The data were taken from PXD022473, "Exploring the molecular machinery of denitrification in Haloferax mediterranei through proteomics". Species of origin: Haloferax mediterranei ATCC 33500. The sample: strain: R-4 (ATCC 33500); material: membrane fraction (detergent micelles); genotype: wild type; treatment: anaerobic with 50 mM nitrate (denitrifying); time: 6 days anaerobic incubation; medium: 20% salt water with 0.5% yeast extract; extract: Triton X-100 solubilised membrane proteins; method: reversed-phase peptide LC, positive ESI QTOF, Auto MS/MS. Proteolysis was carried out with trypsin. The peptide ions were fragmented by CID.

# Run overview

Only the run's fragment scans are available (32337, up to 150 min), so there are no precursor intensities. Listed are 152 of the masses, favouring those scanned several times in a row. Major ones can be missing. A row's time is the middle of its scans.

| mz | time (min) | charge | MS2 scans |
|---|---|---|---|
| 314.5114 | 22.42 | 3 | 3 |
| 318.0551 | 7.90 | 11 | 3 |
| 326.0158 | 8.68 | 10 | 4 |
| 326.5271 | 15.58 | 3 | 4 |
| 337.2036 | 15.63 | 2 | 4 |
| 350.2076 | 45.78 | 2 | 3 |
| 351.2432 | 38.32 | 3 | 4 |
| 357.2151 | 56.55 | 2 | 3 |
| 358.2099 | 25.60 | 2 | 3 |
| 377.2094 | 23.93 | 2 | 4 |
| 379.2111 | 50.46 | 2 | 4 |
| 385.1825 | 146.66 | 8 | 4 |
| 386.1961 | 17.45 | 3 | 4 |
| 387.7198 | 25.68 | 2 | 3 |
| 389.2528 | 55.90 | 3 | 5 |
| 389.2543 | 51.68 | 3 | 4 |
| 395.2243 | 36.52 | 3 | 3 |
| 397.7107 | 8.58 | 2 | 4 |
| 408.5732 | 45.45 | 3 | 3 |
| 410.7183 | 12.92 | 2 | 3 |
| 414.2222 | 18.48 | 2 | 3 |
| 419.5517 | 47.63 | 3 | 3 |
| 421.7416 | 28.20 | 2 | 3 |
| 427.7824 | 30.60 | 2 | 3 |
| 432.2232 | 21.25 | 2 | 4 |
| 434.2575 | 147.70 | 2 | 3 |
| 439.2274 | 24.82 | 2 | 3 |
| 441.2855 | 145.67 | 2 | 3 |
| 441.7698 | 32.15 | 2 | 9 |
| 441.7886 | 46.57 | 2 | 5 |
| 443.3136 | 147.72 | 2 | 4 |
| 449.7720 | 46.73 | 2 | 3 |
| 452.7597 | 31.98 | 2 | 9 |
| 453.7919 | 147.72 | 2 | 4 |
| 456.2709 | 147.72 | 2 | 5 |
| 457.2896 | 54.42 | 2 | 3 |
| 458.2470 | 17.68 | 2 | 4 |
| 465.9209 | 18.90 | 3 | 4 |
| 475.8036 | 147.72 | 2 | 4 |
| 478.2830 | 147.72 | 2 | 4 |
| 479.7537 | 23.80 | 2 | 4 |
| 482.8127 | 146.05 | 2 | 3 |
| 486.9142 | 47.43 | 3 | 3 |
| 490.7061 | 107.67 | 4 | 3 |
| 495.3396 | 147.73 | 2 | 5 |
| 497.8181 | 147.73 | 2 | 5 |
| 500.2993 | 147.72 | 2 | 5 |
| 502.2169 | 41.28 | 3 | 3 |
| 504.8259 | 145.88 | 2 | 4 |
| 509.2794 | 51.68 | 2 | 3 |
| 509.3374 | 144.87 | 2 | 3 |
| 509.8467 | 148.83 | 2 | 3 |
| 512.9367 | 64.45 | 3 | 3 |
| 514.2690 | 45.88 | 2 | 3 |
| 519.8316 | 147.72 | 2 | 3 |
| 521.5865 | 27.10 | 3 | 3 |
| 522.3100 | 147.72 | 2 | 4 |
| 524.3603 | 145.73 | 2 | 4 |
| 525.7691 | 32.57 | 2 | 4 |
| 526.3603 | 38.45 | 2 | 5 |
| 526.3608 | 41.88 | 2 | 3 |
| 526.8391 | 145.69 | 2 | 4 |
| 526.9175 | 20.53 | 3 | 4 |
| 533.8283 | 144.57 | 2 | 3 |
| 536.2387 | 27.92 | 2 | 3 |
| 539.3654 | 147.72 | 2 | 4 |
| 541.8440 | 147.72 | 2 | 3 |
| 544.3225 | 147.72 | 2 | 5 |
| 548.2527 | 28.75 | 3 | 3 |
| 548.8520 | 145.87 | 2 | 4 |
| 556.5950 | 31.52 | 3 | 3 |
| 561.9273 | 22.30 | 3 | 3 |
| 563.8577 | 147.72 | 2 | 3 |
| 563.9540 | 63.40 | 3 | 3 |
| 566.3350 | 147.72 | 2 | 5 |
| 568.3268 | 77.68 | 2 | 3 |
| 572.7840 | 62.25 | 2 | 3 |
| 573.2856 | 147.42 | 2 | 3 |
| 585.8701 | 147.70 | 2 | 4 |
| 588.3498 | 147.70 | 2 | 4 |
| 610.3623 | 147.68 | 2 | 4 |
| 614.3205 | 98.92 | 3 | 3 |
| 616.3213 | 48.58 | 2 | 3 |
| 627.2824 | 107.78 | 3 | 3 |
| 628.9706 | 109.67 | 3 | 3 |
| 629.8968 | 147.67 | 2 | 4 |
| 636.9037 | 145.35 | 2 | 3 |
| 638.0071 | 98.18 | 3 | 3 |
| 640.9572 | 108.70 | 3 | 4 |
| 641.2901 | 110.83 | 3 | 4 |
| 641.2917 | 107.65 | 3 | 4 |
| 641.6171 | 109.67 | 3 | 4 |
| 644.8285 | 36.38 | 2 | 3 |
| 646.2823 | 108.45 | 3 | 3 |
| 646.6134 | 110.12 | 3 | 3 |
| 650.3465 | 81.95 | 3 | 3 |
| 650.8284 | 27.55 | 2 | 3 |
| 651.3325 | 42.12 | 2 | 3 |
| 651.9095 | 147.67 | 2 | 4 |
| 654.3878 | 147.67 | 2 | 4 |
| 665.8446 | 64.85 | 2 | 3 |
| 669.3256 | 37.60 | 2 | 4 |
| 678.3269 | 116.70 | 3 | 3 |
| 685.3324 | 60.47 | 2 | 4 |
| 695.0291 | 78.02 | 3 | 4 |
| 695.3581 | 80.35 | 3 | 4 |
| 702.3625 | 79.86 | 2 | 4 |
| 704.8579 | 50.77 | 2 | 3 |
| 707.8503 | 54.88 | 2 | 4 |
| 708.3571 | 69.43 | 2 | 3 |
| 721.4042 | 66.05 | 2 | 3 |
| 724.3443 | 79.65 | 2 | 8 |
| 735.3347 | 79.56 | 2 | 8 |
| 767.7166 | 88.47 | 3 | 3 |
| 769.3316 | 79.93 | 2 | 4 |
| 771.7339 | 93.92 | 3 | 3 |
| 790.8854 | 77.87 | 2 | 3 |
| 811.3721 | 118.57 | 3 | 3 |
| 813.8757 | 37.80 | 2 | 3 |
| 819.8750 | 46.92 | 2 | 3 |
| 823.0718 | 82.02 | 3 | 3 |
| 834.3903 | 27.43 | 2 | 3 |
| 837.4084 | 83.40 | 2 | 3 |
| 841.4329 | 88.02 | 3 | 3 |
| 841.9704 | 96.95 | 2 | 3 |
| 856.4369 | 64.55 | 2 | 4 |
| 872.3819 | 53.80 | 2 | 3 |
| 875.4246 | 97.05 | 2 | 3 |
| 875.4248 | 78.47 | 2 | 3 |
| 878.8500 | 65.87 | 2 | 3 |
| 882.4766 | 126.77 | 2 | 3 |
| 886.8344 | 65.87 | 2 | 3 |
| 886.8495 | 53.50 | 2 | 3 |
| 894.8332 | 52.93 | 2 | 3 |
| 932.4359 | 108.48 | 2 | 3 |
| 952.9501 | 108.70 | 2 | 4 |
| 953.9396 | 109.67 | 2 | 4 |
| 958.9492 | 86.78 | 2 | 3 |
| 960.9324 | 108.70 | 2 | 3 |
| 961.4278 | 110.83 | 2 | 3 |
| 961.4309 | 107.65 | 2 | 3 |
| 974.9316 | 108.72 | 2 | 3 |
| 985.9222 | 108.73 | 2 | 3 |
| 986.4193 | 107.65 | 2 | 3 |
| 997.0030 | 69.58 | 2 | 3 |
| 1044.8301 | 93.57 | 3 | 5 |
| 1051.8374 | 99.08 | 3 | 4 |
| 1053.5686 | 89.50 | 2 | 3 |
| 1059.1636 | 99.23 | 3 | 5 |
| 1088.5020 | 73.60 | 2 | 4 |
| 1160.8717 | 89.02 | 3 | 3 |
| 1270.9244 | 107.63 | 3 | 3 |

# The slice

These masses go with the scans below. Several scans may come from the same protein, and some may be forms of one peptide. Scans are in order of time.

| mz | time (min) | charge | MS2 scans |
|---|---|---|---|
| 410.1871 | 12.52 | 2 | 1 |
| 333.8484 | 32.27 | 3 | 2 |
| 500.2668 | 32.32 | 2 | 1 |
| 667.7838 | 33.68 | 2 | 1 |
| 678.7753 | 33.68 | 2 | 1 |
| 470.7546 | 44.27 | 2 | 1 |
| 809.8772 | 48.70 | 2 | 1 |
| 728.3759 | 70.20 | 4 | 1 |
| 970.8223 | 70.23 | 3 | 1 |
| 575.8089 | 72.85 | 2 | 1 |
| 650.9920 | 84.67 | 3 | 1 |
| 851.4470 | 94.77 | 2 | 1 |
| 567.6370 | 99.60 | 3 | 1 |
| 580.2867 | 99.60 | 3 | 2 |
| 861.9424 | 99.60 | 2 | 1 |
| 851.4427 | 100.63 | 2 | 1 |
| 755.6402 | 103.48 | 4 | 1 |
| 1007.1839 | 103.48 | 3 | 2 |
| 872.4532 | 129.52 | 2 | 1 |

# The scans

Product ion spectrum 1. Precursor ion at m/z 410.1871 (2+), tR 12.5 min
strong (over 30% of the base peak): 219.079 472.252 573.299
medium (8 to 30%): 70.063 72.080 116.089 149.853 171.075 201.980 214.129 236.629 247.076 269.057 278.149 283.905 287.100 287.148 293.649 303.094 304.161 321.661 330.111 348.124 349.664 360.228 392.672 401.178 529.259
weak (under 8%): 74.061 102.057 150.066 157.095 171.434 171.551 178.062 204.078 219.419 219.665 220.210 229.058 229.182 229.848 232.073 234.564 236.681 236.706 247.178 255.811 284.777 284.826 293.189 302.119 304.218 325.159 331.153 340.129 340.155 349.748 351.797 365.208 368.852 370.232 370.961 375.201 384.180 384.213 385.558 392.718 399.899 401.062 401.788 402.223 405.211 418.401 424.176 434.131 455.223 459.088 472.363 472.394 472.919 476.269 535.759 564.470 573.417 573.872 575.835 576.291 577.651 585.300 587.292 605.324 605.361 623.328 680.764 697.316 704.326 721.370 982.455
Top hit: DMTPAER
Confidence in the match: 98%
Protein: Large ribosomal subunit protein uL29 (rpmC, I3R7Q2)
Peak labels: 472.252 y4 | 219.079 a2 | 573.299 y5 | 348.124 b3 | 247.076 b2 | 236.629 y4++ | 330.111 b3-H2O | 287.148 y5++ | 304.161 y2 | 401.178 precursor-H2O++ | 70.063 P immonium | 278.149 y5-H2O++ | 74.061 T immonium | 455.223 y4-NH3 | 704.326 y6 | 375.201 y3

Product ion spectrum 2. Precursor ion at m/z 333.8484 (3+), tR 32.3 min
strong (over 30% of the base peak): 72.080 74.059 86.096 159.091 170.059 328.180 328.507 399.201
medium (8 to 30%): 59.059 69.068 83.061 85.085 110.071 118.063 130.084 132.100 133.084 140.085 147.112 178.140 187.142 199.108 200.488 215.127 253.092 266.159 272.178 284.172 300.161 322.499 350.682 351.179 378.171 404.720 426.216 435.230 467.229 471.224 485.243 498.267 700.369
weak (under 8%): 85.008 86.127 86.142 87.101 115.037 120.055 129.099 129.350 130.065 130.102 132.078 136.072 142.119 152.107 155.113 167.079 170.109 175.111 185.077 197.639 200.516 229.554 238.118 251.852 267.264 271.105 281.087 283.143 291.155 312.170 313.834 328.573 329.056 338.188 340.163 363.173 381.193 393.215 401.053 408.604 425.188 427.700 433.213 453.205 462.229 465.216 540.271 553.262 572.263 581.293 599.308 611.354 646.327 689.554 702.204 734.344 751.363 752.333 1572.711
Top hit: WLTTVDHK
Confidence in the match: 99%
Protein: Cytochrome c oxidase subunit I (coxA, I3R2Y8)
Peak labels: 86.096 L/I immonium | 72.080 V immonium | 399.201 y3 | 159.091 W immonium | 74.059 y1++ | 350.682 y6++ | 284.172 y2 | 147.112 y1 | 110.071 H immonium | 272.178 a2 | 300.161 y5++ | 130.084 y1-NH3 | 498.267 y4 | 700.369 y6 | 266.159 y2-H2O | 291.155 y5-H2O++ | 599.308 y5 | 87.101 L/I immonium 13C | 453.205 internal TVDH | 581.293 y5-H2O | 381.193 y3-H2O

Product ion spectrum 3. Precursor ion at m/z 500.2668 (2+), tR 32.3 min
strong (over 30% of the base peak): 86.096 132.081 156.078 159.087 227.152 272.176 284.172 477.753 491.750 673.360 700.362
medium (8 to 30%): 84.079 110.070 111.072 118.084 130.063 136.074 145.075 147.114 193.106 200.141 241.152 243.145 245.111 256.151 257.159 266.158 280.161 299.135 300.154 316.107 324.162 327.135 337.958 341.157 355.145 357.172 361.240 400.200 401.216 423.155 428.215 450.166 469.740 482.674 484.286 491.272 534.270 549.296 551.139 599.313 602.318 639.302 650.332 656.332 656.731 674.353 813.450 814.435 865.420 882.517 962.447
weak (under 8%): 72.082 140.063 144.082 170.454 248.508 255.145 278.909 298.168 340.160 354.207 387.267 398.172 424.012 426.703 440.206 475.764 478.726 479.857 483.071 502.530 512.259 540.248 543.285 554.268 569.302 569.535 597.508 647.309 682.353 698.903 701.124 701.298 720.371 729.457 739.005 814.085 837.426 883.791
Same neutral mass as scan 2, in a different charge state and at about the same time. The peaks in common include scan 2's y1, y2, y5 and y6.
Top hit: WLTTVDHK
Confidence in the match: 98%
Protein: Cytochrome c oxidase subunit I (coxA, I3R2Y8)
Peak labels: 272.176 a2 | 700.362 y6 | 491.750 precursor-NH3++ | 86.096 L/I immonium | 284.172 y2 | 401.216 b3 | 147.114 y1 | 599.313 y5 | 813.450 y7 | 110.070 H immonium | 682.353 y6-H2O | 72.082 V immonium

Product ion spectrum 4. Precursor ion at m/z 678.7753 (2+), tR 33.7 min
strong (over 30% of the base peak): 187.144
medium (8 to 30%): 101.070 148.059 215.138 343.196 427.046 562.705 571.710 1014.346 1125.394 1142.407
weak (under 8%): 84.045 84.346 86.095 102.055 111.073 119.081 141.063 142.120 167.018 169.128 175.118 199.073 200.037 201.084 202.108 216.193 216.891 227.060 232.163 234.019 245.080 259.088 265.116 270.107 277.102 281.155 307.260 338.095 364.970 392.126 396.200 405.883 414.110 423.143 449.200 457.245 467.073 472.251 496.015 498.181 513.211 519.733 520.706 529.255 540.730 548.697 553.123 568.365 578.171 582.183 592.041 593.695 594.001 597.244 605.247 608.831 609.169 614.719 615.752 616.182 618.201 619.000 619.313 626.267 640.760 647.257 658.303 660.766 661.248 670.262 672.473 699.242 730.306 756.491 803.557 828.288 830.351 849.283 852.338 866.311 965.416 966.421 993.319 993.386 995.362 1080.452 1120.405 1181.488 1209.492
Top hit: TIQGEEGDLDEE, carrying a sodium ion in place of a proton (+21.982 Da) at an undetermined site
Confidence in the match: 90%
Protein: Large ribosomal subunit protein uL29 (rpmC, I3R7Q2)
Peak labels: 187.144 a2 | 148.059 y1 | 215.138 b2 | 1014.346 y9 | 1142.407 y10 | 101.070 Q immonium | 1125.394 y10-NH3 | 343.196 b3 | 1080.452 b10 | 392.126 y3 | 699.242 y6 | 277.102 y2 | 102.055 E immonium | 1209.492 b11 | 86.095 L/I immonium | 852.338 b8 | 529.255 b5 | 658.303 b6 | 259.088 y2-H2O | 965.416 b9 | 670.262 precursor-NH3++ | 828.288 y7 | 84.045 E-H2O immonium | 1181.488 a11

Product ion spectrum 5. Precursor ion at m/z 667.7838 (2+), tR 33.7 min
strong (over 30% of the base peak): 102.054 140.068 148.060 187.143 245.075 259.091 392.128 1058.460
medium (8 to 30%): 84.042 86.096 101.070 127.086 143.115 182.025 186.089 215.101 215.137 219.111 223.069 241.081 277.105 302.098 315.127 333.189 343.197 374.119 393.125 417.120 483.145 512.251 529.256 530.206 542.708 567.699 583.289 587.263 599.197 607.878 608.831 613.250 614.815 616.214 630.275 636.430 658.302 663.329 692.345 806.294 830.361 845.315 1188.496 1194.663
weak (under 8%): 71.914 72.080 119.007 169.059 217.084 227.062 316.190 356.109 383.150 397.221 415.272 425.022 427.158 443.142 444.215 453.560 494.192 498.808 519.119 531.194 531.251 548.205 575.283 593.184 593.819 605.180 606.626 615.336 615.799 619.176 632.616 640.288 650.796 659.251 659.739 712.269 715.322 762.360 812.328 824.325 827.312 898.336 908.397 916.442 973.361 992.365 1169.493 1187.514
Against scan 4, the neutral mass is about 21.98 Da lighter. Recurring here: scan 4's b2, b3, b5, b6, y1, y2 and y3. Shifted by that mass: scan 4's b8 to 830.361, b10 to 1058.460, b11 to 1187.514, y7 to 806.294, y9 to 992.365.
Top hit: TIQGEEGDLDEE
Confidence in the match: 99%
Protein: Large ribosomal subunit protein uL29 (rpmC, I3R7Q2)
Peak labels: 148.060 y1 | 259.091 y2-H2O | 1058.460 b10 | 102.054 E immonium | 187.143 a2 | 392.128 y3 | 101.070 Q immonium | 277.105 y2 | 374.119 y3-H2O | 86.096 L/I immonium | 529.256 b5 | 658.302 b6 | 806.294 y7 | 830.361 b8 | 302.098 internal EGD | 343.197 b3 | 315.127 internal QGE | 215.137 b2 | 715.322 b7 | 1187.514 b11 | 992.365 y9 | 659.251 y6-H2O | 812.328 b8-H2O | 1169.493 b11-H2O | 640.288 b6-H2O

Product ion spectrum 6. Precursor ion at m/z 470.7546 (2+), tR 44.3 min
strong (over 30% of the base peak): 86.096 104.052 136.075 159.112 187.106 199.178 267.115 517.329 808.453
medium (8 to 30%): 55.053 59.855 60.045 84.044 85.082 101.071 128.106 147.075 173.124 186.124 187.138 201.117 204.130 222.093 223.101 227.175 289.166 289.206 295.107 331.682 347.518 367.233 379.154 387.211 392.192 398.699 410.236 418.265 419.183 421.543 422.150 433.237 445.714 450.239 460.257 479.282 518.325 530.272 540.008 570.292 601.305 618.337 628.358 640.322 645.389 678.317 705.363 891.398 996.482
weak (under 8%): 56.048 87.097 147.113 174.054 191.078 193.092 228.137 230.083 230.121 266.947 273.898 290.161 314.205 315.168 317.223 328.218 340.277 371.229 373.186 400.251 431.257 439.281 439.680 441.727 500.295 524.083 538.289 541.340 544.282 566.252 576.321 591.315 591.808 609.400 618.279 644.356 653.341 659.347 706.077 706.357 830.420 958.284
Top hit: MYQVTLGK at M+1
Confidence in the match: 99%
Protein: Cytochrome c oxidase subunit I (coxA, I3R2Y8)
Peak labels: 136.075 Y immonium | 267.115 a2 | 86.096 L/I immonium | 187.106 y2-NH3 | 104.052 M immonium | 808.453 y7 | 517.329 y5 | 645.389 y6 | 101.071 Q immonium | 628.358 y6-NH3 | 295.107 b2 | 84.044 Q-NH3 immonium | 186.124 y2-H2O | 418.265 y4 | 314.205 internal VTL | 400.251 y4-H2O | 147.113 y1 | 317.223 y3 | 371.229 internal VTLG

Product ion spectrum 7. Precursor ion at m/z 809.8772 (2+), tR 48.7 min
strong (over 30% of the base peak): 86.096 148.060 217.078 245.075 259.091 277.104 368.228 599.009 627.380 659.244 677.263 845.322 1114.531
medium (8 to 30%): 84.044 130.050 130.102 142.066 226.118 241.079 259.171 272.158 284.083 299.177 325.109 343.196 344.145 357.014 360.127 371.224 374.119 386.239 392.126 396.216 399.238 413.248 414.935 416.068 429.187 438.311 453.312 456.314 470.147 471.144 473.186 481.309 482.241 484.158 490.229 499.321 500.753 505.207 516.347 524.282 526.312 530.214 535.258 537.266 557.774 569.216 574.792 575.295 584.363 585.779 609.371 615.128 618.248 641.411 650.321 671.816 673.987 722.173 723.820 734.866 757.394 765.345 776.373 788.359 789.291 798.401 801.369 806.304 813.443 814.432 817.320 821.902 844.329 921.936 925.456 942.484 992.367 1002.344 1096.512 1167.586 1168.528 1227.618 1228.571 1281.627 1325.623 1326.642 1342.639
Relative to scan 5, the neutral mass is about 284.19 Da heavier. Recurring here: scan 5's y1, y2, y3, y7 and y9. Moved by the same mass: scan 5's b2 to 499.321 (b4 here), b3 to 627.380 (b5 here), b5 to 813.443 (b7 here), b6 to 942.484 (b8 here), b8 to 1114.531 (b10 here).
Top hit: IK[Carbamyl]TIQGEEGDLDEE
Confidence in the match: 55%
Other candidates: [Carbamyl]-IKTIQGEEGDLDEE (30%)
Localization is not certain.
Protein: Large ribosomal subunit protein uL29 (rpmC, I3R7Q2)
Peak labels (best match): 86.096 L/I immonium | 259.091 y2-H2O | 277.104 y2 | 148.060 y1 | 245.075 internal DE | 1114.531 b10 | 677.263 y6 | 659.244 y6-H2O | 368.228 b3-H2O | 627.380 b5 | 992.367 y9 | 374.119 y3-H2O | 392.126 y3 | 942.484 b8 | 386.239 b3 | 557.774 b10++ | 499.321 b4 | 473.186 internal DLDE | 505.207 y4 | 813.443 b7 | 1227.618 b11 | 343.196 internal TIQ | 344.145 internal DLD | 801.369 precursor-NH3++ | 84.044 E-H2O immonium | 1342.639 b12 | 481.309 b4-H2O | 925.456 b8-NH3 | 130.050 y1-H2O | 609.371 b5-H2O | 1096.512 b10-H2O | 1325.623 b12-NH3 | 806.304 y7 | 671.816 b12++

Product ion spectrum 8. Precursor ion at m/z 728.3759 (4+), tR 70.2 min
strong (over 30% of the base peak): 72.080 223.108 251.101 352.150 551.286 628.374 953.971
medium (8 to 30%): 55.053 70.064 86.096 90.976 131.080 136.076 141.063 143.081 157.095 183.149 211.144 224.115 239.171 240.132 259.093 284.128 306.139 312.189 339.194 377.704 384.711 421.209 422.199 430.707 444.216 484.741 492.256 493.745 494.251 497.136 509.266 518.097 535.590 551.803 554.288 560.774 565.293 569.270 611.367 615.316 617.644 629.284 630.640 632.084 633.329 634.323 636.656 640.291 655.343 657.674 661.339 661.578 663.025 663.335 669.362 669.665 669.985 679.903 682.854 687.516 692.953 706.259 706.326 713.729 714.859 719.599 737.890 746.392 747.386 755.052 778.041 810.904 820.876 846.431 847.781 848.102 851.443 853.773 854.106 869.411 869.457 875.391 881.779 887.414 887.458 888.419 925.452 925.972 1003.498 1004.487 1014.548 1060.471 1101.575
Top hit: SYTPLAGGGTVGGTAEQYVSEEKPSGVIR
Confidence in the match: 90%
Protein: Cytochrome c oxidase subunit I (coxA, I3R2Y8)
Peak labels: 72.080 V immonium | 953.971 y18++ | 223.108 a2 | 251.101 b2 | 352.150 b3 | 551.286 y10++ | 628.374 y6 | 925.452 y17++ | 70.064 P immonium | 854.106 y26+++ 13C | 86.096 L/I immonium | 846.431 y15++ | 1003.498 y19++ | 615.316 b6-H2O | 633.329 b6 | 746.392 y13++ | 887.458 y27+++ | 737.890 y13-NH3++ | 1014.548 y9 | 888.419 b10-H2O 13C | 887.414 b10-H2O | 136.076 Y immonium | 810.904 y14++ | 853.773 y26+++ | 1101.575 y10 | 1004.487 b11 | 312.189 internal TPL

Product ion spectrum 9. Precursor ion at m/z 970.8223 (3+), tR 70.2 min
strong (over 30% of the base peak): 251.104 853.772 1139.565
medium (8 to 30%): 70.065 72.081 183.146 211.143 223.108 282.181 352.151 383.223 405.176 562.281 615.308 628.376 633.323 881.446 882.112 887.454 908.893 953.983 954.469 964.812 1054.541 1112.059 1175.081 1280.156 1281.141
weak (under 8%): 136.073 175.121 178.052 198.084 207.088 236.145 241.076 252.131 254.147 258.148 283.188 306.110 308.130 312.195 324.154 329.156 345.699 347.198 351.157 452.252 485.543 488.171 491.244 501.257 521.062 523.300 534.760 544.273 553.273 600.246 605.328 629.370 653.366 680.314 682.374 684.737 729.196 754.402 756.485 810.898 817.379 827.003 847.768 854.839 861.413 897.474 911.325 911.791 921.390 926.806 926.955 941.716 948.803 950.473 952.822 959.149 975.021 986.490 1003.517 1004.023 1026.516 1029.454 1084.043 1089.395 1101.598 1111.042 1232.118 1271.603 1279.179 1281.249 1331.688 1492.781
The same neutral mass as scan 8, in a different charge state and at about the same time. The peaks in common include scan 8's b3, b6, y6, y10, y18++, y19++, y26+++ and y27+++.
Top hit: SYTPLAGGGTVGGTAEQYVSEEKPSGVIR
Confidence in the match: 90%
Protein: Cytochrome c oxidase subunit I (coxA, I3R2Y8)
Peak labels: 853.772 y26+++ | 1139.565 y23++ | 251.104 b2 | 352.151 b3 | 964.812 precursor-H2O+++ | 633.323 b6 | 1175.081 y24++ | 223.108 a2 | 615.308 b6-H2O | 282.181 internal PLA | 887.454 y27+++ | 1280.156 y26++ | 70.065 P immonium | 953.983 y18++ | 72.081 V immonium | 562.281 b5 | 628.376 y6 | 986.490 b11-H2O | 175.121 y1 | 544.273 b5-H2O | 682.374 y12++ | 1101.598 y10 | 324.154 a3 | 1004.023 y19++ 13C | 1111.042 y22++ | 312.195 internal TPL | 136.073 Y immonium | 756.485 y7 | 1003.517 y19++ | 605.328 a6

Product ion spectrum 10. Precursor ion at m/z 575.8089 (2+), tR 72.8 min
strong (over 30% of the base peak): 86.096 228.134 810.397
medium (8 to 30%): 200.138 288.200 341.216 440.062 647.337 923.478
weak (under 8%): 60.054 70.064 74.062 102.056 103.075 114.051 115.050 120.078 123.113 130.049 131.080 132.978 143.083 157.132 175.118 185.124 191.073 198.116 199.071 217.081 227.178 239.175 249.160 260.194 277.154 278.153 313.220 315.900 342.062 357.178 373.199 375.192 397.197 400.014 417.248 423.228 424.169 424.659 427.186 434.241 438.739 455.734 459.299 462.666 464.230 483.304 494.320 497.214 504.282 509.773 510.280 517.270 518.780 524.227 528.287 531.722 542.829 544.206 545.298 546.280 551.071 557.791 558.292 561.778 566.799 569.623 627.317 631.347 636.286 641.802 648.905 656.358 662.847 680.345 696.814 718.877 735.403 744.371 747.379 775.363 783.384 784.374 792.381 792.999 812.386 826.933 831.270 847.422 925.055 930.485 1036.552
Top hit: [Carbamyl]-AILYTEEIR
Confidence in the match: 85%
Protein: Large ribosomal subunit protein uL29 (rpmC, I3R7Q2)
Peak labels: 86.096 L/I immonium | 810.397 y6 | 228.134 b2 | 647.337 y5 | 923.478 y7 | 341.216 b3 | 200.138 a2 | 288.200 y2 | 546.280 y4 | 175.118 y1 | 504.282 b4 | 566.799 precursor-H2O++ | 277.154 internal LY | 115.050 b1 | 313.220 a3 | 518.780 y8++ | 417.248 y3 | 397.197 y6-NH3++ | 1036.552 y8 | 510.280 y8-NH3++ | 509.773 y8-H2O++ | 528.287 y4-H2O | 792.381 y6-H2O | 249.160 internal LY-CO

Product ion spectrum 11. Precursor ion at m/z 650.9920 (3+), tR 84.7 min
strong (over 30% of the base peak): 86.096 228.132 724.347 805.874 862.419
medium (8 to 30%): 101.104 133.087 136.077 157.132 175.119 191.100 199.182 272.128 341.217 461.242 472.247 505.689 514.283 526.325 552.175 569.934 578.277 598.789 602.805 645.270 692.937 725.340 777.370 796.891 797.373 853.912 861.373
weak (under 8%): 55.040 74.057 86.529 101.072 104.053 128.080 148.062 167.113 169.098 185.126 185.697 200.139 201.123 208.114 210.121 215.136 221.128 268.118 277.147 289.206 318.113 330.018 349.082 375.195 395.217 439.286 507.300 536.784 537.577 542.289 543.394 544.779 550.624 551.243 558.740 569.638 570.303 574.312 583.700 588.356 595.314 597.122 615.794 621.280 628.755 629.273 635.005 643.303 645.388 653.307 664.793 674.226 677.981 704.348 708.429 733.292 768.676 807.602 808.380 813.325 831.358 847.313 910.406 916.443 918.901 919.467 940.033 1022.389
Relative to scan 10, this peptide measures about 800.35 Da heavier. Shared peaks include that scan's b2, b3 and y1.
Top hit: [Carbamyl]-AILYTEEIRDMTPAER
Confidence in the match: 70%
Protein: Large ribosomal subunit protein uL29 (rpmC, I3R7Q2), if the peptide is right
Peak labels: 86.096 L/I immonium | 228.132 b2 | 805.874 y13++ | 862.419 y14++ | 724.347 y12++ | 341.217 b3 | 175.119 y1 | 853.912 y14-NH3++ | 472.247 y4 | 136.077 Y immonium | 797.373 y13-NH3++ | 544.779 y9++ | 615.794 b10-NH3++ | 200.139 a2 | 104.053 M immonium | 704.348 y6 | 210.121 b2-H2O | 169.098 internal PA | 375.195 y3

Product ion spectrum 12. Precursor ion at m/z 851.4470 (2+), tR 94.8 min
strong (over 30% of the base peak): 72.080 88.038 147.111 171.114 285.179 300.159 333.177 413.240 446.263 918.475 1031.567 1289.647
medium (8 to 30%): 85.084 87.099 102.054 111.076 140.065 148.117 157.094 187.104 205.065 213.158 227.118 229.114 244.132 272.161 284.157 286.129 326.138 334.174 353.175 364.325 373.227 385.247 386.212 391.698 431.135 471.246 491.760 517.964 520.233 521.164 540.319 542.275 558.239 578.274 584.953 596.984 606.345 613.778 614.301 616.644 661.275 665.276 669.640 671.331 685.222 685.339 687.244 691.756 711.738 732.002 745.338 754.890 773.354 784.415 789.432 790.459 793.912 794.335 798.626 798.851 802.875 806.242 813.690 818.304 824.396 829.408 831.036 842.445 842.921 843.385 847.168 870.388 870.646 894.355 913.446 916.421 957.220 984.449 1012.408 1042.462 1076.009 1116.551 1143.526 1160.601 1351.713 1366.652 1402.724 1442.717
Top hit: VAELEELETELLN[Deamidated]AK
Confidence in the match: 90%
Protein: Large ribosomal subunit protein uL29 (rpmC, I3R7Q2)
Peak labels: 333.177 y3 | 300.159 b3 | 171.114 b2 | 72.080 V immonium | 1289.647 y11 | 147.111 y1 | 413.240 b4 | 1031.567 y9 | 918.475 y8 | 446.263 y4 | 789.432 y7 | 1160.601 y10 | 913.446 b8 | 842.445 precursor-H2O++ | 1402.724 y12 | 1351.713 b12-H2O | 102.054 E immonium | 471.246 internal ELLN[Deamidated] | 272.161 a3 | 386.212 y7-H2O++ | 385.247 a4 | 542.275 b5 | 784.415 b7 | 1143.526 b10 | 842.921 precursor-NH3++ | 671.331 b6

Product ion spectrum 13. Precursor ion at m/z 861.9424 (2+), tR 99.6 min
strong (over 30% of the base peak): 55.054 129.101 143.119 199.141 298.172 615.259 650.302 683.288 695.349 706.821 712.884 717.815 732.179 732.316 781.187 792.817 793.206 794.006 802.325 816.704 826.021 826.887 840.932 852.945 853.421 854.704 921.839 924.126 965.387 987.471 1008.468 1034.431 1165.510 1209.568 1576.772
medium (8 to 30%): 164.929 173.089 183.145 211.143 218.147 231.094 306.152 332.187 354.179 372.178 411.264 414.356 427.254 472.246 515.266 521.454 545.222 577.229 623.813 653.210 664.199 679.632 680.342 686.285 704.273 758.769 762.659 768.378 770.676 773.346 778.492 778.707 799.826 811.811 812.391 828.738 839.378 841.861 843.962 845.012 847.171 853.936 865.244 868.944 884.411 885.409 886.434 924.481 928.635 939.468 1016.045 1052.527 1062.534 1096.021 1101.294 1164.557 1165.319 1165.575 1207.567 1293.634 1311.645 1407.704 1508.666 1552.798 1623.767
Top hit: VAELEELETELLNAK + a sodium ion in place of a proton (+21.982 Da) (site open)
Confidence in the match: 25%
Protein: Large ribosomal subunit protein uL29 (rpmC, I3R7Q2), if the peptide is right
Peak labels: 143.119 a2 | 852.945 precursor-H2O++ | 1576.772 b14 | 853.421 precursor-NH3++ | 1165.510 b10 | 129.101 y1-H2O | 1164.557 y10-NH3 | 1293.634 y11-NH3 | 939.468 y8 | 332.187 y3 | 218.147 y2 | 812.391 y14++ | 768.378 y13-NH3++ | 1552.798 y13 | 1623.767 y14

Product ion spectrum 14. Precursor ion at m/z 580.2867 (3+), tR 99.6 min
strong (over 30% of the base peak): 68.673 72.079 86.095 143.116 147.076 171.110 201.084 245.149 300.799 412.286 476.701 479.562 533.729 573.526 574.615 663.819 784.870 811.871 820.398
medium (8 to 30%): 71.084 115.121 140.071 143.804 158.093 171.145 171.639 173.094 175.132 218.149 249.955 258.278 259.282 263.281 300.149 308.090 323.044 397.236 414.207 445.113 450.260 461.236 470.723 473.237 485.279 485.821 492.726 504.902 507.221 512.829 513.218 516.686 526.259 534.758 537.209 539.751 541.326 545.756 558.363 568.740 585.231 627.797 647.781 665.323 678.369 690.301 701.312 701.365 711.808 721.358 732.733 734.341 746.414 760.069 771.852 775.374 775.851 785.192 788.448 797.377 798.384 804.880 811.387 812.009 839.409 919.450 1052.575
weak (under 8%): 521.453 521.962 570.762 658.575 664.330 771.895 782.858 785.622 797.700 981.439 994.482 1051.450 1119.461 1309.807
Top hit: VAELEELETELLNAK, carrying a calcium ion in place of two protons (+37.947 Da) at an undetermined site
Confidence in the match: 90%
Protein: Large ribosomal subunit protein uL29 (rpmC, I3R7Q2)
Peak labels: 72.079 V immonium | 811.871 y14-NH3++ | 143.116 a2 | 784.870 y13++ | 663.819 y11++ | 574.615 precursor-NH3+++ | 820.398 y14++ | 86.095 L/I immonium | 171.110 b2 | 788.448 y7 | 558.363 y5 | 534.758 y9++ | 541.326 y5-NH3 | 526.259 y9-NH3++ | 218.149 y2 | 811.387 y14-H2O++

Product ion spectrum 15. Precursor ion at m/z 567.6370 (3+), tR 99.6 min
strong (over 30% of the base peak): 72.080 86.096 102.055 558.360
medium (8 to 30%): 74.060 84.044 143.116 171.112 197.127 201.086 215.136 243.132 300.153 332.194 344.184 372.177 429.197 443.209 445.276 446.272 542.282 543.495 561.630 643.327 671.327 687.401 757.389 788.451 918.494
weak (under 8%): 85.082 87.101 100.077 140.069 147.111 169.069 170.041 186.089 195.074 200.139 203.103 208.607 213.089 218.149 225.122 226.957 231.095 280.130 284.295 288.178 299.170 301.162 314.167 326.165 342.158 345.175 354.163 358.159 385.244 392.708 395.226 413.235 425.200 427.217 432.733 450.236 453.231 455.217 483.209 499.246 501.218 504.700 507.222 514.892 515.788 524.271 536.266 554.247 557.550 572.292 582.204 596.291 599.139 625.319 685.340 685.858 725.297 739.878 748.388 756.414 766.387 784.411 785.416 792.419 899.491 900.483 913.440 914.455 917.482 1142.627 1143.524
Against scan 12, this peptide measures about 0.99 Da lighter. Recurring here: scan 12's b3, b4, b5, b6, b7, b8, b10 and y1. Shifted by that mass: scan 12's y3 to 332.194, y4 to 445.276, y7 to 788.451, y8 to 917.482.
Top hit: VAELEELETELLNAK
Confidence in the match: 99%
Protein: Large ribosomal subunit protein uL29 (rpmC, I3R7Q2)
Peak labels: 86.096 L/I immonium | 72.080 V immonium | 102.055 E immonium | 558.360 y5 | 445.276 y4 | 84.044 E-H2O immonium | 143.116 a2 | 788.451 y7 | 332.194 y3 | 171.112 b2 | 243.132 internal EL | 74.060 y1++ | 300.153 b3 | 671.327 b6 | 215.136 internal EL-CO | 542.282 b5 | 201.086 internal AE | 443.209 internal AELE | 687.401 y6 | 561.630 precursor-H2O+++ | 372.177 internal ELE | 643.327 a6 | 757.389 y13-NH3++ | 917.482 y8 | 147.111 y1 | 354.163 internal ELE-H2O | 218.149 y2 | 792.419 y14-H2O++ | 899.491 y8-H2O | 784.411 b7 | 231.095 internal ET | 225.122 internal EL-H2O | 900.483 y8-NH3 | 501.218 internal ELEE | 1143.524 b10 | 203.103 internal ET-CO | 913.440 b8 | 299.170 internal LNA | 515.788 y9++ | 395.226 b4-H2O | 766.387 b7-H2O | 413.235 b4 | 756.414 a7 | 524.271 b5-H2O | 200.139 y2-H2O | 385.244 a4 | 314.167 internal AEL

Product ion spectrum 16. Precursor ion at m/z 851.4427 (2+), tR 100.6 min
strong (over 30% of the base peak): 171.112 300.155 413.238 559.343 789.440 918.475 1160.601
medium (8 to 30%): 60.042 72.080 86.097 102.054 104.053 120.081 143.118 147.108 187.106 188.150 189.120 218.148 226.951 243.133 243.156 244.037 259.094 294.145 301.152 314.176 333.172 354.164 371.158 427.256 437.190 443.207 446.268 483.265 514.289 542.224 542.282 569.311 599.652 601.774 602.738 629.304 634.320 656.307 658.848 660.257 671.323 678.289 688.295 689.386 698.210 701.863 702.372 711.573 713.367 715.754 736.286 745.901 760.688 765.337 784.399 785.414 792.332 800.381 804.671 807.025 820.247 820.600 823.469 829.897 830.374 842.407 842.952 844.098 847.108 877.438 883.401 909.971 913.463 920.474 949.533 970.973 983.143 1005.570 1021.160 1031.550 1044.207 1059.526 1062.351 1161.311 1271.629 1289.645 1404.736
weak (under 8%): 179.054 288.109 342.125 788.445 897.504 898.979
The same precursor as scan 12, but 6 min later. The peaks in common include scan 12's b8, y3, y4, y7, y8, y9, y10 and y11.
Top hit: VAELEELETELLN[Deamidated]AK
Confidence in the match: 99%
Protein: Large ribosomal subunit protein uL29 (rpmC, I3R7Q2)
Peak labels: 300.155 b3 | 171.112 b2 | 1160.601 y10 | 413.238 b4 | 789.440 y7 | 918.475 y8 | 559.343 y5 | 1289.645 y11 | 72.080 V immonium | 1031.550 y9 | 86.097 L/I immonium | 218.148 y2 | 333.172 y3 | 102.054 E immonium | 784.399 b7 | 671.323 b6 | 143.118 a2 | 542.282 b5 | 514.289 a5 | 1271.629 y11-H2O | 913.463 b8 | 446.268 y4 | 701.863 y12++

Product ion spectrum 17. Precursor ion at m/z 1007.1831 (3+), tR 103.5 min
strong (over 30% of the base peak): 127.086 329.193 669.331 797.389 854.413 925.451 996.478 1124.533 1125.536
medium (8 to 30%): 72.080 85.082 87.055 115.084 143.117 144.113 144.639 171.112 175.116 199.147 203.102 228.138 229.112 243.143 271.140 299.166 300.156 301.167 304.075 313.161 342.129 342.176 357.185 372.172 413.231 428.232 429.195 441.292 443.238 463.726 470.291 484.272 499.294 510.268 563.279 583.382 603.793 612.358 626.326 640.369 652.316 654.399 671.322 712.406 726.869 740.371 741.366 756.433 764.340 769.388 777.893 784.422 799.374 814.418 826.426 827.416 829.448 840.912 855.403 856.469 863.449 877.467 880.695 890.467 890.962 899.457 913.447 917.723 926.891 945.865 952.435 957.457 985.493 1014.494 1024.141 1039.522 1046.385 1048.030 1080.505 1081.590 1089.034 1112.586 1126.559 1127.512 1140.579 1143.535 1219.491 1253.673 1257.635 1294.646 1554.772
Top hit: no confident match

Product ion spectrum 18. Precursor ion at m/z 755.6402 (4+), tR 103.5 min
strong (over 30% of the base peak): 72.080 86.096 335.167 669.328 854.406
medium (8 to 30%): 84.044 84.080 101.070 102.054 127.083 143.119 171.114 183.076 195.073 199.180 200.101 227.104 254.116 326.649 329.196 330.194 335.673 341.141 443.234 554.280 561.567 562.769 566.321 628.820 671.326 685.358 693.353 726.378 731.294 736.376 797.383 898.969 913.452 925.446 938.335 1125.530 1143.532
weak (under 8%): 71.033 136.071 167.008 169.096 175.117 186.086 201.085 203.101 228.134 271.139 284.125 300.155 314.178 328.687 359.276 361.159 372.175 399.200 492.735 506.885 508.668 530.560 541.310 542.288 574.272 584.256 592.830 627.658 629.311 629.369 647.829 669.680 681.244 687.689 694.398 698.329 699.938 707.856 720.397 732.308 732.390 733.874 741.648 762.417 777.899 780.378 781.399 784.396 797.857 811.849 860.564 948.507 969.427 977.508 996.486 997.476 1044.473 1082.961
Top hit: unidentified

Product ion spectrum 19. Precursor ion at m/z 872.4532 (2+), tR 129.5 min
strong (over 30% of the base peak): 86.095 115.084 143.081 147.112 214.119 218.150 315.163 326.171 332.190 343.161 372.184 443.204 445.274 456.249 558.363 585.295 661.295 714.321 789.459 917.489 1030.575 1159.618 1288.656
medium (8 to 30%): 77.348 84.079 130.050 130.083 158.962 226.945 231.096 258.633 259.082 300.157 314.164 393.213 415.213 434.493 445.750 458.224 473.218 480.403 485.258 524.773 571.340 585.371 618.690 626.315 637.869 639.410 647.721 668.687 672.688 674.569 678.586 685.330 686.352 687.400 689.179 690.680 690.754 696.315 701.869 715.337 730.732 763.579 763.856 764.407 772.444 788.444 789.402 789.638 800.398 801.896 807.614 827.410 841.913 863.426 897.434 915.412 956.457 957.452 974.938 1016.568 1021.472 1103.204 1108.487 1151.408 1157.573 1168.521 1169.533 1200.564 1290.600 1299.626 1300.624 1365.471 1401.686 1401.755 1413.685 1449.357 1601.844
Relative to scan 15, this peptide measures about 43.00 Da heavier. Recurring here: that scan's y1, y2, y3, y4, y5, y6, y7 and y8. Moved by the same mass: scan 15's b2 to 214.119, b3 to 343.161, b4 to 456.249, b5 to 585.295, b6 to 714.321.
Top hit: [Carbamyl]-VAELEELETELLNAK
Confidence in the match: 90%
Protein: Large ribosomal subunit protein uL29 (rpmC, I3R7Q2)
Peak labels: 332.190 y3 | 214.119 b2 | 343.161 b3 | 917.489 y8 | 585.295 b5 | 143.081 b1 | 315.163 a3 | 558.363 y5 | 445.274 y4 | 147.112 y1 | 456.249 b4 | 1288.656 y11 | 714.321 b6 | 1159.618 y10 | 86.095 L/I immonium | 1030.575 y9 | 218.150 y2 | 485.258 internal LEEL | 827.410 b7 | 788.444 y7 | 1169.533 b10-H2O 13C | 687.400 y6 | 1168.521 b10-H2O | 231.096 internal ET | 696.315 b6-H2O | 1299.626 b11 | 1401.755 y12 | 956.457 b8 | 1601.844 y14

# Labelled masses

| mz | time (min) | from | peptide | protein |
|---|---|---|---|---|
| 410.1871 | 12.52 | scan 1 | DMTPAER | rpmC |
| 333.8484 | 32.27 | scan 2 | WLTTVDHK | coxA |
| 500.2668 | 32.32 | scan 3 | WLTTVDHK | coxA |
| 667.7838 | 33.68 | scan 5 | TIQGEEGDLDEE | rpmC |
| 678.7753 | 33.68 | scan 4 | TIQGEEGDLDEE and a sodium ion in place of a proton (+21.982 Da), position not fixed by the fragments | rpmC |
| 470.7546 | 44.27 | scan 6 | MYQVTLGK at M+1 | coxA |
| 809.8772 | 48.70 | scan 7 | IK[Carbamyl]TIQGEEGDLDEE (site uncertain) | rpmC |
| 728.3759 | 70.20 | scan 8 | SYTPLAGGGTVGGTAEQYVSEEKPSGVIR | coxA |
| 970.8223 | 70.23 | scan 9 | SYTPLAGGGTVGGTAEQYVSEEKPSGVIR | coxA |
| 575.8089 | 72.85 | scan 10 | [Carbamyl]-AILYTEEIR | rpmC |
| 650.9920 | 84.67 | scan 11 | [Carbamyl]-AILYTEEIRDMTPAER (uncertain) | rpmC, if the peptide is right |
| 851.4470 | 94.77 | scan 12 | VAELEELETELLN[Deamidated]AK | rpmC |
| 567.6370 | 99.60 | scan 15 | VAELEELETELLNAK | rpmC |
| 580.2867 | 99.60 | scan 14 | VAELEELETELLNAK, carrying a calcium ion in place of two protons (+37.947 Da) at an undetermined site | rpmC |
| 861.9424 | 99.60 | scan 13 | VAELEELETELLNAK, carrying a sodium ion in place of a proton (+21.982 Da) at an undetermined site (only a guess) | rpmC, if the peptide is right |
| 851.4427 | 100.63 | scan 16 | VAELEELETELLN[Deamidated]AK | rpmC |
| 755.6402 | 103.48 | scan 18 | no label | - |
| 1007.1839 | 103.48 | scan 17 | no label | - |
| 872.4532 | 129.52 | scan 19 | [Carbamyl]-VAELEELETELLNAK | rpmC |

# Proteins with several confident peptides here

- Scans 1, 4, 5, 7, 10, 12, 14, 15, 16 and 19: 5 peptides of Large ribosomal subunit protein uL29 (rpmC, I3R7Q2). These scans cover residues 2-32 and 57-70 of its 70 residues. Scans 11 and 13 may belong here too.
- Scans 2, 3, 6, 8 and 9: 3 peptides of Cytochrome c oxidase subunit I (coxA, I3R2Y8). These scans cover residues 32-68 and 461-468 of its 598 residues.